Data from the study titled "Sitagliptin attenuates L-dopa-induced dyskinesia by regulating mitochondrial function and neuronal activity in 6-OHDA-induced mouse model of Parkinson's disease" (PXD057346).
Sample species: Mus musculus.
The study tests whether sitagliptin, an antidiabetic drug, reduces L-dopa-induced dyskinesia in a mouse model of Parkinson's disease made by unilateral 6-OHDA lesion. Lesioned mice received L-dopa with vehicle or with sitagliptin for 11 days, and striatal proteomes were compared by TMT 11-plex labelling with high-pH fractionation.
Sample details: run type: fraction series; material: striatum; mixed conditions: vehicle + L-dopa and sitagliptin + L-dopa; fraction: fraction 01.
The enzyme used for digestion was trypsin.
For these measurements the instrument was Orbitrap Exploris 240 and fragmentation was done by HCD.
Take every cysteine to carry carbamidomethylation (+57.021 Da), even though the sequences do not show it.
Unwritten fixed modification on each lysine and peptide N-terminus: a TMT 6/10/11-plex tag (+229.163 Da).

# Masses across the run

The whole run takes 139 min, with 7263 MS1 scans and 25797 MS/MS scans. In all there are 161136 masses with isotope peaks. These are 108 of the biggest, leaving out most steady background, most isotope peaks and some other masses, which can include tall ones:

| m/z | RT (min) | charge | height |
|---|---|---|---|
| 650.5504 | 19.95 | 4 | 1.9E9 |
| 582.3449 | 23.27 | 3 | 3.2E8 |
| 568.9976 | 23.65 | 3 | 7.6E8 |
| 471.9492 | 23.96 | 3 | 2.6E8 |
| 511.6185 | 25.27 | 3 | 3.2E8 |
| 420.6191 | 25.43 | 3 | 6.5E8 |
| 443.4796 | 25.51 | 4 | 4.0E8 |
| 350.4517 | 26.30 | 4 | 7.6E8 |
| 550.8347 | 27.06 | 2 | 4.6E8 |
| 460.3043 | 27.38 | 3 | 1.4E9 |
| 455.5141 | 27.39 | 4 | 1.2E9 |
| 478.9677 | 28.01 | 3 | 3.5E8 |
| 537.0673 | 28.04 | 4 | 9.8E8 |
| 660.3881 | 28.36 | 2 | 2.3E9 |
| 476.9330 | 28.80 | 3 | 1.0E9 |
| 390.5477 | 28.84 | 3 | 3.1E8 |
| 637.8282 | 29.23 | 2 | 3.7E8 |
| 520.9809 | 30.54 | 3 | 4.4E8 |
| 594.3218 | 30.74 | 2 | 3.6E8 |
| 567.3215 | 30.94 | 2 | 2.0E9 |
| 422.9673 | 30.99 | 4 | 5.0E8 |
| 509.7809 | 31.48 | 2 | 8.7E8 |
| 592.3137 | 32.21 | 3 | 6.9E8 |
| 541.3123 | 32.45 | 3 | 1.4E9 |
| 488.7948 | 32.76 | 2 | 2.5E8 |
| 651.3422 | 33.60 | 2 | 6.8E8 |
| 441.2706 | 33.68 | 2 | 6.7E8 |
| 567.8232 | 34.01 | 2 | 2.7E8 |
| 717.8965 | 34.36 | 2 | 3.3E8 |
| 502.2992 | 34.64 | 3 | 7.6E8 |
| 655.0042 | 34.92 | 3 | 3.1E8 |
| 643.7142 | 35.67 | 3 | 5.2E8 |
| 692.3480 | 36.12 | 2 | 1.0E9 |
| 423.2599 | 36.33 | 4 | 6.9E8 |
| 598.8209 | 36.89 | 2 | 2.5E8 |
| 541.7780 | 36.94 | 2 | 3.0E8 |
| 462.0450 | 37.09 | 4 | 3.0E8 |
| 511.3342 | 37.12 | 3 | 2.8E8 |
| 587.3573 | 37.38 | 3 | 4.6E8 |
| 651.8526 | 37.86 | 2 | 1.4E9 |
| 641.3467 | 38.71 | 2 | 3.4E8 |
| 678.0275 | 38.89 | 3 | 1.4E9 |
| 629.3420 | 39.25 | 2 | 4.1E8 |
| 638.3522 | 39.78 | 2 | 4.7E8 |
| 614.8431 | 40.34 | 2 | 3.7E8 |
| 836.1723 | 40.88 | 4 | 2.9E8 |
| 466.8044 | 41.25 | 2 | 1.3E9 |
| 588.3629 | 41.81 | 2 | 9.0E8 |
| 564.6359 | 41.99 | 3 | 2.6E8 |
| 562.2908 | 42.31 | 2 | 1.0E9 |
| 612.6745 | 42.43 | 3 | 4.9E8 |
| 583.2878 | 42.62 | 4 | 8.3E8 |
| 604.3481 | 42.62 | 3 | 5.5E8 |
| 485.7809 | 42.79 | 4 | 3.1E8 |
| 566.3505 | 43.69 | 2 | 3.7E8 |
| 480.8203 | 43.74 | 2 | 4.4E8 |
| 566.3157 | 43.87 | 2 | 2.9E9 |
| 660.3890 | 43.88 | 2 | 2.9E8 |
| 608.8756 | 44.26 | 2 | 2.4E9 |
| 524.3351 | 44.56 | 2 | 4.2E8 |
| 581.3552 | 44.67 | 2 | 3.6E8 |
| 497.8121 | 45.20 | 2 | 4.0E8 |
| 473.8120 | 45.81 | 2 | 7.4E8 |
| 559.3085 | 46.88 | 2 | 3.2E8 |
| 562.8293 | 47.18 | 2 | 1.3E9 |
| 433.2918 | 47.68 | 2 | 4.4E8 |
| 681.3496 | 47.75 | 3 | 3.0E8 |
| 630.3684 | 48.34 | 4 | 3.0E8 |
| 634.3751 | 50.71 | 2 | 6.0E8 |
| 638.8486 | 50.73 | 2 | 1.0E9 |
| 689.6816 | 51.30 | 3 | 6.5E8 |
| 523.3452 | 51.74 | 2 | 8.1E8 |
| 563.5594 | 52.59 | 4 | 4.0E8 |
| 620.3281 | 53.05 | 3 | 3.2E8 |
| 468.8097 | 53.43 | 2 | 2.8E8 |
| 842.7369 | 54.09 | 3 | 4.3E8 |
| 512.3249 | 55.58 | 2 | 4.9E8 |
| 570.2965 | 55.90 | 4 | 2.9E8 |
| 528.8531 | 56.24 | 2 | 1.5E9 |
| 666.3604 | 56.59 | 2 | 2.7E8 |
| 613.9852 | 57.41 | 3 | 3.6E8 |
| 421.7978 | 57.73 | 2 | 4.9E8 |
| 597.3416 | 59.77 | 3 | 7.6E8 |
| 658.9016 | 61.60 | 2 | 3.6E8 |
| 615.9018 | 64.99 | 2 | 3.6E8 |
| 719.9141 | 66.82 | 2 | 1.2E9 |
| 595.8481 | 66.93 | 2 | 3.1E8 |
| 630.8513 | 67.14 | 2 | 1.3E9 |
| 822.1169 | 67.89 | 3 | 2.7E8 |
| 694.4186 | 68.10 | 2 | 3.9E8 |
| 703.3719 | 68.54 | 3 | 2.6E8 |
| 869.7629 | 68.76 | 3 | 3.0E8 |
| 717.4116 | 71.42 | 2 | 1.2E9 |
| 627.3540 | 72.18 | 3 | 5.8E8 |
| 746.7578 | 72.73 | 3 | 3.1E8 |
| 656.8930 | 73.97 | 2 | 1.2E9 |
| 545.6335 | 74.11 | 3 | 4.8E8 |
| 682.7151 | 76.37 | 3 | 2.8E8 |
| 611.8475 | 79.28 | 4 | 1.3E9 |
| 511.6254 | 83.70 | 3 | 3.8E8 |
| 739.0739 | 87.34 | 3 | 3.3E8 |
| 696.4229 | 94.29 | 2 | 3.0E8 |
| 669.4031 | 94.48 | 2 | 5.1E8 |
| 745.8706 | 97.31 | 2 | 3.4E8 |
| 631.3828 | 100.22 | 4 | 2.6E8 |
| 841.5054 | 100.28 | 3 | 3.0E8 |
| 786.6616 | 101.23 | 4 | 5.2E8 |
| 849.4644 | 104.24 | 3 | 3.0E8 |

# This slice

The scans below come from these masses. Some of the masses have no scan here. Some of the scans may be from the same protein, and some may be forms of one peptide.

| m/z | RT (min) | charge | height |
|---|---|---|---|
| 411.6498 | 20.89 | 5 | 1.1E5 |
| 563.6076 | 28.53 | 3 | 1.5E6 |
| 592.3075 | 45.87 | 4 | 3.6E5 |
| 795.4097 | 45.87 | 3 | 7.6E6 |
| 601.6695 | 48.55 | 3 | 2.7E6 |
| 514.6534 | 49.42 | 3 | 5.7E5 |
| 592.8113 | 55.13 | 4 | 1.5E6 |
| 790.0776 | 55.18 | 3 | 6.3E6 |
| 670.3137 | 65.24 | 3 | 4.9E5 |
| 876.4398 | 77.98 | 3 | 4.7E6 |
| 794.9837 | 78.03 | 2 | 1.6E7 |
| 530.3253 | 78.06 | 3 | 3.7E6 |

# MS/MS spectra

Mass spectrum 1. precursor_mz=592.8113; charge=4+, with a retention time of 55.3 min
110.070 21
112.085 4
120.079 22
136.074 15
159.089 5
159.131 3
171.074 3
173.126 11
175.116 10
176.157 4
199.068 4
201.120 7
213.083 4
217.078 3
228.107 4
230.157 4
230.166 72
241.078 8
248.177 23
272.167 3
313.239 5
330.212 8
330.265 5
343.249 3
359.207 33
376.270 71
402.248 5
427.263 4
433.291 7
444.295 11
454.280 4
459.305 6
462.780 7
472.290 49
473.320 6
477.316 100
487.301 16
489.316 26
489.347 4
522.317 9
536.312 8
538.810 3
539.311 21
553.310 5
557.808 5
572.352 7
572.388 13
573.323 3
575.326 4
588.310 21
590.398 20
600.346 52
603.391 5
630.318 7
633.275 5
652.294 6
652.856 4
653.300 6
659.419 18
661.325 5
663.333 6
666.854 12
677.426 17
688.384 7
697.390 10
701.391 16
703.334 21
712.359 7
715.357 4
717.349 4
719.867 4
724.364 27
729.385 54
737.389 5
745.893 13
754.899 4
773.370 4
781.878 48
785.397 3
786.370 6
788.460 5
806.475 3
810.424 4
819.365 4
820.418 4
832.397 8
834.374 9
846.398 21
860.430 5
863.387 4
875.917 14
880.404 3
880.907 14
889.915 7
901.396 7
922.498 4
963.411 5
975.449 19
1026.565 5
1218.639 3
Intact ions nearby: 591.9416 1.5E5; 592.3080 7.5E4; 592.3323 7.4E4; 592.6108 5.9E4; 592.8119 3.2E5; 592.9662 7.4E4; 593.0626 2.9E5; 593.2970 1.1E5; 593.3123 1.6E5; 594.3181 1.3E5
Ranked matches:
1. ELQEMDKDDESLTK (confidence 99%)
Protein: Rho GDP-dissociation inhibitor 2 (Arhgdib, Q61599)
What each peak is: 173.126: SL-CO internal, 199.068: ES-H2O internal, 201.120: SL internal, 217.078: ES internal, 230.157: y2-H2O(2+), 230.166: whole tag, 330.212: y4-H2O(2+), 359.207: b1, 376.270: y1, 444.295: a2, 454.280: b2-H2O, 459.305: y2-H2O, 472.290: b2, 477.316: y2, 572.352: a3, 572.388: y3-H2O, 588.310: precursor-H2O(4+), 590.398: y3, 600.346: b3, 659.419: y4-H2O, 666.854: b7(2+), 677.426: y4, 688.384: y8-H2O(2+), 697.390: y8(2+), 701.391: a4, 703.334: DKDD internal, 712.359: b4-NH3, 715.357: b8-H2O(2+), 717.349: KDDE internal, 724.364: b8(2+), 729.385: b4, 745.893: y9-H2O(2+), 754.899: y9(2+), 773.370: b9-NH3(2+), 781.878: b9(2+), 788.460: y5-H2O, 806.475: y5, 820.418: y10(2+), 846.398: b10(2+), 860.430: b5, 880.907: b11-H2O(2+), 889.915: b11(2+), 975.449: b6

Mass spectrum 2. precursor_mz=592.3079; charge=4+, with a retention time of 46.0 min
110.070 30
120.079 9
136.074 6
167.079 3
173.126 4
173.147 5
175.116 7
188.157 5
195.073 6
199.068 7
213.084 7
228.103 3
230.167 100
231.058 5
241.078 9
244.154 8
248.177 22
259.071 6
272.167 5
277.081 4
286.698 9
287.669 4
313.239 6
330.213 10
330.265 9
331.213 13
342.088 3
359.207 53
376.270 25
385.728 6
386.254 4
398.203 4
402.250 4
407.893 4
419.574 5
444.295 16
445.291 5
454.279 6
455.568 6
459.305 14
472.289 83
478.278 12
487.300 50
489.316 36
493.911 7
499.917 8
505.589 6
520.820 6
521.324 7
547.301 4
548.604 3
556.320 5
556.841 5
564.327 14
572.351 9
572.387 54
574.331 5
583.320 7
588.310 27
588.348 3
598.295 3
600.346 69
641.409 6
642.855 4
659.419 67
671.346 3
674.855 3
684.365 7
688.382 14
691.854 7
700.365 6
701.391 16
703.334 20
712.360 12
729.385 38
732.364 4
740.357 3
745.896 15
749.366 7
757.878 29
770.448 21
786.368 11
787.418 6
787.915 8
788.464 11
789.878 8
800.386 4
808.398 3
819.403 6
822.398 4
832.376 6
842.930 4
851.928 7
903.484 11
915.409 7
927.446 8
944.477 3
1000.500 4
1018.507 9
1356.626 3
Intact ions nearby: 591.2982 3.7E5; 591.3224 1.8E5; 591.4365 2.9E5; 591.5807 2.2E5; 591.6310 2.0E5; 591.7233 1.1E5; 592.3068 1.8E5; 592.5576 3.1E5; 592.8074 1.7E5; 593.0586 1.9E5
Relative to scan 1, the neutral mass is about 2.01 Da lighter. Recurring here: that scan's b1, b2, b3, b4 and y1.
Ranked matches:
1. ELQEM[Oxidation]DKDDESLT[Dehydrated]K (confidence 90%)
Protein: Rho GDP-dissociation inhibitor 2 (Arhgdib, Q61599)
What each peak is: 230.167: whole tag, 231.058: DD internal, 259.071: EM[Oxidation]-H2O internal, 277.081: EM[Oxidation] internal, 286.698: y3(2+), 330.213: y4(2+), 331.213: a1, 359.207: b1, 376.270: y1, 385.728: y5-H2O(2+), 444.295: a2, 454.279: b2-H2O, 459.305: y2, 472.289: b2, 572.351: a3, 572.387: y3, 583.320: b3-NH3, 588.310: DKD internal, 600.346: b3, 641.409: y4-H2O, 659.419: y4, 674.855: b7(2+), 688.382: y8(2+), 701.391: a4, 703.334: DKDD internal, 712.360: b4-NH3, 729.385: b4, 732.364: b8(2+), 745.896: y9(2+), 770.448: y5-H2O, 788.464: y5, 789.878: b9(2+), 903.484: y6, 927.446: b6-CH4SO, 1000.500: y7-H2O, 1018.507: y7

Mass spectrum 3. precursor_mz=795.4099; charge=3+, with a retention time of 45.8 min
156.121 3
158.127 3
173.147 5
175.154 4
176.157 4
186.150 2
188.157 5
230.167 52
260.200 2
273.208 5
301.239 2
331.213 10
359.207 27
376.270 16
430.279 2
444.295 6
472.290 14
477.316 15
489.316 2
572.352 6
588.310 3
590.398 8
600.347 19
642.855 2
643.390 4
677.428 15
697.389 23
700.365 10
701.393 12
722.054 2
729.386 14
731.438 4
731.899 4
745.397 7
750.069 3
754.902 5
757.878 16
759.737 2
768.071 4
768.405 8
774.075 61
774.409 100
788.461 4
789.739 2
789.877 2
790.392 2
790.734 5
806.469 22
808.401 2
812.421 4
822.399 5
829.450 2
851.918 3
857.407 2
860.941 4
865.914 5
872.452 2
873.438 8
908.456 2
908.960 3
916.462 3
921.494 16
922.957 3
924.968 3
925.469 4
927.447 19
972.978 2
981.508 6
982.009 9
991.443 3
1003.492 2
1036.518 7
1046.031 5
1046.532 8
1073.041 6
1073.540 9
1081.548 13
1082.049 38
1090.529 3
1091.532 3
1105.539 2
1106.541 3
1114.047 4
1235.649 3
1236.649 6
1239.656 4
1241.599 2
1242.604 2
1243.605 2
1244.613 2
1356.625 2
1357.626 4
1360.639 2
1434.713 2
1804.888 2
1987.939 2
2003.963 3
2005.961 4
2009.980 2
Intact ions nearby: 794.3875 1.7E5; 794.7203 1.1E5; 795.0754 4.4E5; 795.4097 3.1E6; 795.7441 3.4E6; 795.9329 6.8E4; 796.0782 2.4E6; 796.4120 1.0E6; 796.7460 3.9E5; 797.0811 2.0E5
Against scan 1, this peptide measures about 15.99 Da heavier. Shared peaks include scan 1's b4, y1, y2, y3, y4, y5, y8(2+) and y9(2+). Shifted by that mass, divided by the ion's charge: that scan's b6 to 991.443, b9(2+) to 789.877.
Ranked matches:
1. ELQEM[Oxidation]DKDDESLTK (confidence 99%)
Protein: Rho GDP-dissociation inhibitor 2 (Arhgdib, Q61599)
What each peak is: 230.167: whole tag, 331.213: a1, 359.207: b1, 376.270: y1, 444.295: a2, 472.290: b2, 477.316: y2, 572.352: a3, 588.310: DKD internal, 590.398: y3, 600.347: b3, 677.428: y4, 697.389: y8(2+), 701.393: a4, 729.386: b4, 754.902: y9(2+), 774.075: precursor-CH4SO(3+), 774.409: precursor-CH4SO(3+) iso1, 788.461: y5-H2O, 789.739: precursor-NH3(3+), 789.877: b9(2+), 806.469: y5, 812.421: b5-CH4SO, 921.494: y6, 927.447: b6-CH4SO, 991.443: b6, 1036.518: y7

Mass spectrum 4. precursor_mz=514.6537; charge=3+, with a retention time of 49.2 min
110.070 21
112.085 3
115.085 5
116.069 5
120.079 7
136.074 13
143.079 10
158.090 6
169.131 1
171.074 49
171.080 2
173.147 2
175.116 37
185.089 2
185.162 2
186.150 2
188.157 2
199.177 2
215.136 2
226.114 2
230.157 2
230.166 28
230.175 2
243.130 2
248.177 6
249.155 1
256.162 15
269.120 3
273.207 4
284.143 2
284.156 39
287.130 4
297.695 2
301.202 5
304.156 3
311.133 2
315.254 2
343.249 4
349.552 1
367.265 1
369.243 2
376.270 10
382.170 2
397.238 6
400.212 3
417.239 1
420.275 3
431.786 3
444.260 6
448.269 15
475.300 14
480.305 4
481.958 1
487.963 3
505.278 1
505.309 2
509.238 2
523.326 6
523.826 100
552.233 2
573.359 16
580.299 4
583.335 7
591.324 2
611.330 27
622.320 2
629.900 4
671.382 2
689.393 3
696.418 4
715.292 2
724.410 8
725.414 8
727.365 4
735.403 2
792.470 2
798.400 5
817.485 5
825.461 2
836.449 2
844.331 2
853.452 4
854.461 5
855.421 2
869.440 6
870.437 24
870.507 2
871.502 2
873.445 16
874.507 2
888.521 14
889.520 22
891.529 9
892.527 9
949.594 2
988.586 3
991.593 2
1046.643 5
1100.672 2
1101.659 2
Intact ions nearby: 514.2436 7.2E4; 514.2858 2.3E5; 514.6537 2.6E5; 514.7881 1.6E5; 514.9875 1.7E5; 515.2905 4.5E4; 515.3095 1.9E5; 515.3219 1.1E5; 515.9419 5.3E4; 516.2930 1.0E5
Ranked matches: unassigned

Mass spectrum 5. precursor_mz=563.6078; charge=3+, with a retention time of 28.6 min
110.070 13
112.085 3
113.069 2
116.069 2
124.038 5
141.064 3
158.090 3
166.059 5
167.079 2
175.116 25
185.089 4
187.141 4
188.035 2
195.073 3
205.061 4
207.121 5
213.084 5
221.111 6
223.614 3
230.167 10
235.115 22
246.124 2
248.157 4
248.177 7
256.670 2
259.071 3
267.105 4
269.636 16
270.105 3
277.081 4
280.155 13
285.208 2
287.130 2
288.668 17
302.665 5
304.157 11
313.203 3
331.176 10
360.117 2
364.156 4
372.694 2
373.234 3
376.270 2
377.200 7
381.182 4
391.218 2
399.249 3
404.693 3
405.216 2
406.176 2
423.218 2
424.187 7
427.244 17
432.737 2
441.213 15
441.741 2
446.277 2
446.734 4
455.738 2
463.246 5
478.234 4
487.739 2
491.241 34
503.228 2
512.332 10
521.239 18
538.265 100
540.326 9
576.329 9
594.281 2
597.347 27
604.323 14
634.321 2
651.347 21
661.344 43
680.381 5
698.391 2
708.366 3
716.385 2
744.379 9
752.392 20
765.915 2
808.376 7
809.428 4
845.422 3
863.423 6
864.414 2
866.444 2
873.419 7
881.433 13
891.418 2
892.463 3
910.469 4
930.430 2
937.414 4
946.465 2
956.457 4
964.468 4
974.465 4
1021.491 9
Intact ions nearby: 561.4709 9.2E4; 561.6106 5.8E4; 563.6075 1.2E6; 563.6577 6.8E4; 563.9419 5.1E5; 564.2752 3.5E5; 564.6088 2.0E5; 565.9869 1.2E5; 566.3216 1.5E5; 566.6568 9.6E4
Ranked matches:
1. M[Oxidation]NIGM[Oxidation]ETLPHER (confidence 99%)
Protein: Adhesion G protein-coupled receptor B3 (Adgrb3, Q80ZF8)
What each peak is: 110.070: immonium H, 112.085: immonium R-NH3, 158.090: y1-NH3, 175.116: y1, 205.061: GM[Oxidation] internal, 207.121: PH-CO internal, 221.111: y3(2+), 230.167: whole tag, 235.115: PH internal, 259.071: M[Oxidation]E-H2O internal, 267.105: HE internal, 269.636: y4(2+), 277.081: M[Oxidation]E internal, 287.130: y2-NH3, 304.157: y2, 364.156: PHE internal, 377.200: b1, 424.187: y3-NH3, 427.244: b2-CH4SO, 441.213: y3, 463.246: a2, 491.241: b2, 521.239: y4-NH3, 538.265: y4, 540.326: b3-CH4SO, 576.329: a3, 597.347: b4-CH4SO, 604.323: b3, 634.321: y5-NH3, 651.347: y5, 661.344: b4, 744.379: b5-CH4SO, 752.392: y6, 808.376: b5, 863.423: y7-H2O, 864.414: y7-NH3, 873.419: b6-CH4SO, 881.433: y7, 937.414: b6, 964.468: y8-CH4SO, 974.465: b7-CH4SO, 1021.491: y9-CH4SO

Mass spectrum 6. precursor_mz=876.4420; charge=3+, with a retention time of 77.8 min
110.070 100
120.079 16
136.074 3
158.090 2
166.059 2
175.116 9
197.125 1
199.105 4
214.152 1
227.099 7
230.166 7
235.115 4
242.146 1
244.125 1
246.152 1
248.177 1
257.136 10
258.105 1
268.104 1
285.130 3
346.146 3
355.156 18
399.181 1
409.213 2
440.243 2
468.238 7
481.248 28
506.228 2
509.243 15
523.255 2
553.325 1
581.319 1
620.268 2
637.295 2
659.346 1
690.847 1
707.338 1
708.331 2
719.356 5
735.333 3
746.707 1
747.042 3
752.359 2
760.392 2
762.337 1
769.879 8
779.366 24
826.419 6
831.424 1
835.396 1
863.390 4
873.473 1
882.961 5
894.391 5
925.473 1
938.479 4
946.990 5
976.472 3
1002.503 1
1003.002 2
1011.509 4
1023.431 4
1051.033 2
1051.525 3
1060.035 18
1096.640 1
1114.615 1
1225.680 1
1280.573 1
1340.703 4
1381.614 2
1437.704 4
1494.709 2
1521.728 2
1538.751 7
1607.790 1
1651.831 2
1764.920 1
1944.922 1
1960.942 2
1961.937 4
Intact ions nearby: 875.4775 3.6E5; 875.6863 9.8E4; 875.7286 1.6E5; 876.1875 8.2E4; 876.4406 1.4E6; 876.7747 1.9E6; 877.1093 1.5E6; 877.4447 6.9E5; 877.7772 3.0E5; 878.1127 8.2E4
Ranked matches: unassigned

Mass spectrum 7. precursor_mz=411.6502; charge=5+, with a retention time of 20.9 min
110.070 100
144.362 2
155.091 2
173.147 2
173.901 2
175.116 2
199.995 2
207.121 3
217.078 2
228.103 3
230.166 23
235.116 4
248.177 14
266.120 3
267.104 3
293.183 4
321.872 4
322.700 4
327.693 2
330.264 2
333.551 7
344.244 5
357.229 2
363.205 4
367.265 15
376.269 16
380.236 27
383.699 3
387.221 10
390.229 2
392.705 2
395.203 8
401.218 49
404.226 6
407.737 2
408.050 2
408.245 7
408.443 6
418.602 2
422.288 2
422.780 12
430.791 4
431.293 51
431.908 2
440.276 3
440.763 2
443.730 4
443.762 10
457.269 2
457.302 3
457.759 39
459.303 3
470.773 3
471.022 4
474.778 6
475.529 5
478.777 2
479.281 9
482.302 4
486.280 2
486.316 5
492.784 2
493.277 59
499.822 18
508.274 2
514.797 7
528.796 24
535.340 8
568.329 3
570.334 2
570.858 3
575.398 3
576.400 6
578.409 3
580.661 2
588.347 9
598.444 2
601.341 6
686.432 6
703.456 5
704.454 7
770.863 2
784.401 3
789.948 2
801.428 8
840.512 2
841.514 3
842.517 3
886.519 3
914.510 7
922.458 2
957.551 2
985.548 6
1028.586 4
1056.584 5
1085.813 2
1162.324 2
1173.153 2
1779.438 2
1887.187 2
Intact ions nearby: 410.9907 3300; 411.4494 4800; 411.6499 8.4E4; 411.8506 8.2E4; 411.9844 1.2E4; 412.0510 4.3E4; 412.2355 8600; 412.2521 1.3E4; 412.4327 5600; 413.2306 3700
Ranked matches:
1. RAQSELAAHQKK (confidence 99%)
Protein: Proteasome subunit alpha type-1 (Psma1, Q9R1P4)
What each peak is: 110.070: immonium H, 217.078: SE internal, 230.166: whole tag, 266.120: HQ internal, 293.183: b3(2+), 327.693: b4-H2O(2+), 333.551: y4(3+), 357.229: y5(3+), 367.265: y2(2+), 376.269: y1, 392.705: b5-NH3(2+), 401.218: b5(2+), 408.050: precursor-H2O(5+), 408.245: precursor-NH3(5+), 408.443: precursor-NH3(5+) iso1, 418.602: y7(3+), 422.780: y3-NH3(2+), 431.293: y3(2+), 440.276: b2-NH3, 457.302: b2, 457.759: b6(2+), 486.316: QK internal, 493.277: b7(2+), 499.822: y4(2+), 528.796: b8(2+), 535.340: y5(2+), 568.329: b3-NH3, 570.858: y6(2+), 784.401: b5-NH3, 801.428: b5, 886.519: a6, 914.510: b6, 957.551: a7, 985.548: b7, 1028.586: a8, 1056.584: b8

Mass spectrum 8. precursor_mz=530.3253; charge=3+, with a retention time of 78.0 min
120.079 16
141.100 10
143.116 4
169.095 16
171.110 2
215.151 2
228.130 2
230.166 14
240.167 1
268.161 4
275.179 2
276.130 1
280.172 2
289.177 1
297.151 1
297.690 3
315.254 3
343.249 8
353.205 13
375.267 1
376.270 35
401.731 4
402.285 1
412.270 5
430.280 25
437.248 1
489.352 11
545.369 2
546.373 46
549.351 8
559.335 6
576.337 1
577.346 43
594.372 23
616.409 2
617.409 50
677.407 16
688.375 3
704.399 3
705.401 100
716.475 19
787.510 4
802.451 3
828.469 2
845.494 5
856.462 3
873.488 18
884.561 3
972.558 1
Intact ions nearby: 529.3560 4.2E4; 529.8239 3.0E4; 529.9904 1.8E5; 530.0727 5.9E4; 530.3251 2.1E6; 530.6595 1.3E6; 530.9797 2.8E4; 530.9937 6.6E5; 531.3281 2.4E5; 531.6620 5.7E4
Ranked matches:
1. ISFQPAVAGIK (confidence 99%)
Protein: Integral membrane protein 2C (Itm2c, Q91VK4)
What each peak is: 120.079: immonium F, 141.100: PA-CO internal, 143.116: AV-CO internal, 169.095: PA internal, 171.110: AV internal, 228.130: VAG internal, 230.166: whole tag, 268.161: PAV internal, 276.130: FQ internal, 297.151: QPA internal, 315.254: a1, 343.249: b1, 376.270: y1, 402.285: a2, 412.270: b2-H2O, 430.280: b2, 489.352: y2, 546.373: y3, 549.351: a3, 559.335: b3-H2O, 577.346: b3, 617.409: y4, 677.407: a4, 688.375: b4-NH3, 705.401: b4, 716.475: y5, 787.510: y6, 802.451: b5, 845.494: a6, 856.462: b6-NH3, 873.488: b6, 884.561: y7, 972.558: b7

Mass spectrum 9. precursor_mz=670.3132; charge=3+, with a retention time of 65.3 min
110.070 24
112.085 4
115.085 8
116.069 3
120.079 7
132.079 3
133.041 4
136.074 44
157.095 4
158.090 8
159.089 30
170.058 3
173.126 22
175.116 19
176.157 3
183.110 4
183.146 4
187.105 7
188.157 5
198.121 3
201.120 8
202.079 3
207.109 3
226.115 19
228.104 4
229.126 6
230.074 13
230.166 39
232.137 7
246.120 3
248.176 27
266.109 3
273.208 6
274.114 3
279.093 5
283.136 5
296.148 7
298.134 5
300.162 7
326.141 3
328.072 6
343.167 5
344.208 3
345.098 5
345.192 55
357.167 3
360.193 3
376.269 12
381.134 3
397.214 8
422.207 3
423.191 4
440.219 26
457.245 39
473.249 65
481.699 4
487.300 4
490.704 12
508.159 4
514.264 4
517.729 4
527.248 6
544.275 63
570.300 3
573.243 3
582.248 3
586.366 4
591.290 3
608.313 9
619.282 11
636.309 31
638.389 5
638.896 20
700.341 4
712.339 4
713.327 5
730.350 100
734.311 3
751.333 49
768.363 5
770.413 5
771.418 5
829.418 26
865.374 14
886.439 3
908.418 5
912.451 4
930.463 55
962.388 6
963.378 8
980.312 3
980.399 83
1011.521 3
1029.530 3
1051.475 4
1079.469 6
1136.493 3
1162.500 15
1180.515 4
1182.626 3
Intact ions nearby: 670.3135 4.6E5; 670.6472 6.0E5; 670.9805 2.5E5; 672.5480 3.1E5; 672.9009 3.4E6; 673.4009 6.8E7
Ranked matches:
1. N[Deamidated]QYDNDVTVWSPQGR (confidence 95%)
Protein: Proteasome subunit alpha type-1 (Psma1, Q9R1P4)
What each peak is: 112.085: immonium R-NH3, 136.074: immonium Y, 158.090: y1-NH3, 159.089: immonium W, 173.126: VT-CO internal, 175.116: y1, 183.110: VT-H2O internal, 198.121: PQ-CO internal, 201.120: VT internal, 202.079: DN-CO internal, 226.115: PQ internal, 229.126: y4(2+), 230.074: DN internal, 230.166: whole tag, 232.137: y2, 246.120: WS-CO internal, 274.114: WS internal, 279.093: YD internal, 283.136: PQG internal, 343.167: y3-NH3, 345.098: DND internal, 345.192: b1, 357.167: y6-NH3(2+), 360.193: y3, 440.219: y4-NH3, 457.245: y4, 473.249: b2, 508.159: YDND internal, 527.248: y5-NH3, 544.275: y5, 608.313: a3, 619.282: b3-NH3, 636.309: b3, 712.339: y6-H2O, 713.327: y6-NH3, 730.350: y6, 734.311: b4-NH3, 751.333: b4, 829.418: y7, 865.374: b5, 912.451: y8-H2O, 930.463: y8, 962.388: b6-H2O, 963.378: b6-NH3, 980.399: b6, 1011.521: y9-H2O, 1029.530: y9, 1051.475: a7, 1079.469: b7, 1162.500: b8-H2O, 1180.515: b8

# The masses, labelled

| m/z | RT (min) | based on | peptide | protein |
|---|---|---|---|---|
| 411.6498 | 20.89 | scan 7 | RAQSELAAHQKK | Psma1 |
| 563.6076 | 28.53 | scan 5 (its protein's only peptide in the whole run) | M[Oxidation]NIGM[Oxidation]ETLPHER | Adgrb3 (rests on one peptide) |
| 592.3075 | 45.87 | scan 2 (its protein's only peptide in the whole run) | ELQEM[Oxidation]DKDDESLT[Dehydrated]K | Arhgdib (rests on one peptide) |
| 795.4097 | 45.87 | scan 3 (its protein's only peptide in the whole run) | ELQEM[Oxidation]DKDDESLTK | Arhgdib (rests on one peptide) |
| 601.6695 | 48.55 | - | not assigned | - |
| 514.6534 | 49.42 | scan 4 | not assigned | - |
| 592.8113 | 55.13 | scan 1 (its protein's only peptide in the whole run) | ELQEMDKDDESLTK | Arhgdib (rests on one peptide) |
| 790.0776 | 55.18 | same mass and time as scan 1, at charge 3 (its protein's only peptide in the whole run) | ELQEMDKDDESLTK | Arhgdib (rests on one peptide) |
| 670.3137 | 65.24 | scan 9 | N[Deamidated]QYDNDVTVWSPQGR | Psma1 |
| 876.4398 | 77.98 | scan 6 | not assigned | - |
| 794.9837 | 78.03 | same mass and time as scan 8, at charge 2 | ISFQPAVAGIK | Itm2c |
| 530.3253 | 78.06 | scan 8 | ISFQPAVAGIK | Itm2c |

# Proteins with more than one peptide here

- Scans 7 and 9: 2 peptides of Proteasome subunit alpha type-1 (Psma1, Q9R1P4). These scans cover residues 4-18 and 51-62 of its 263 residues.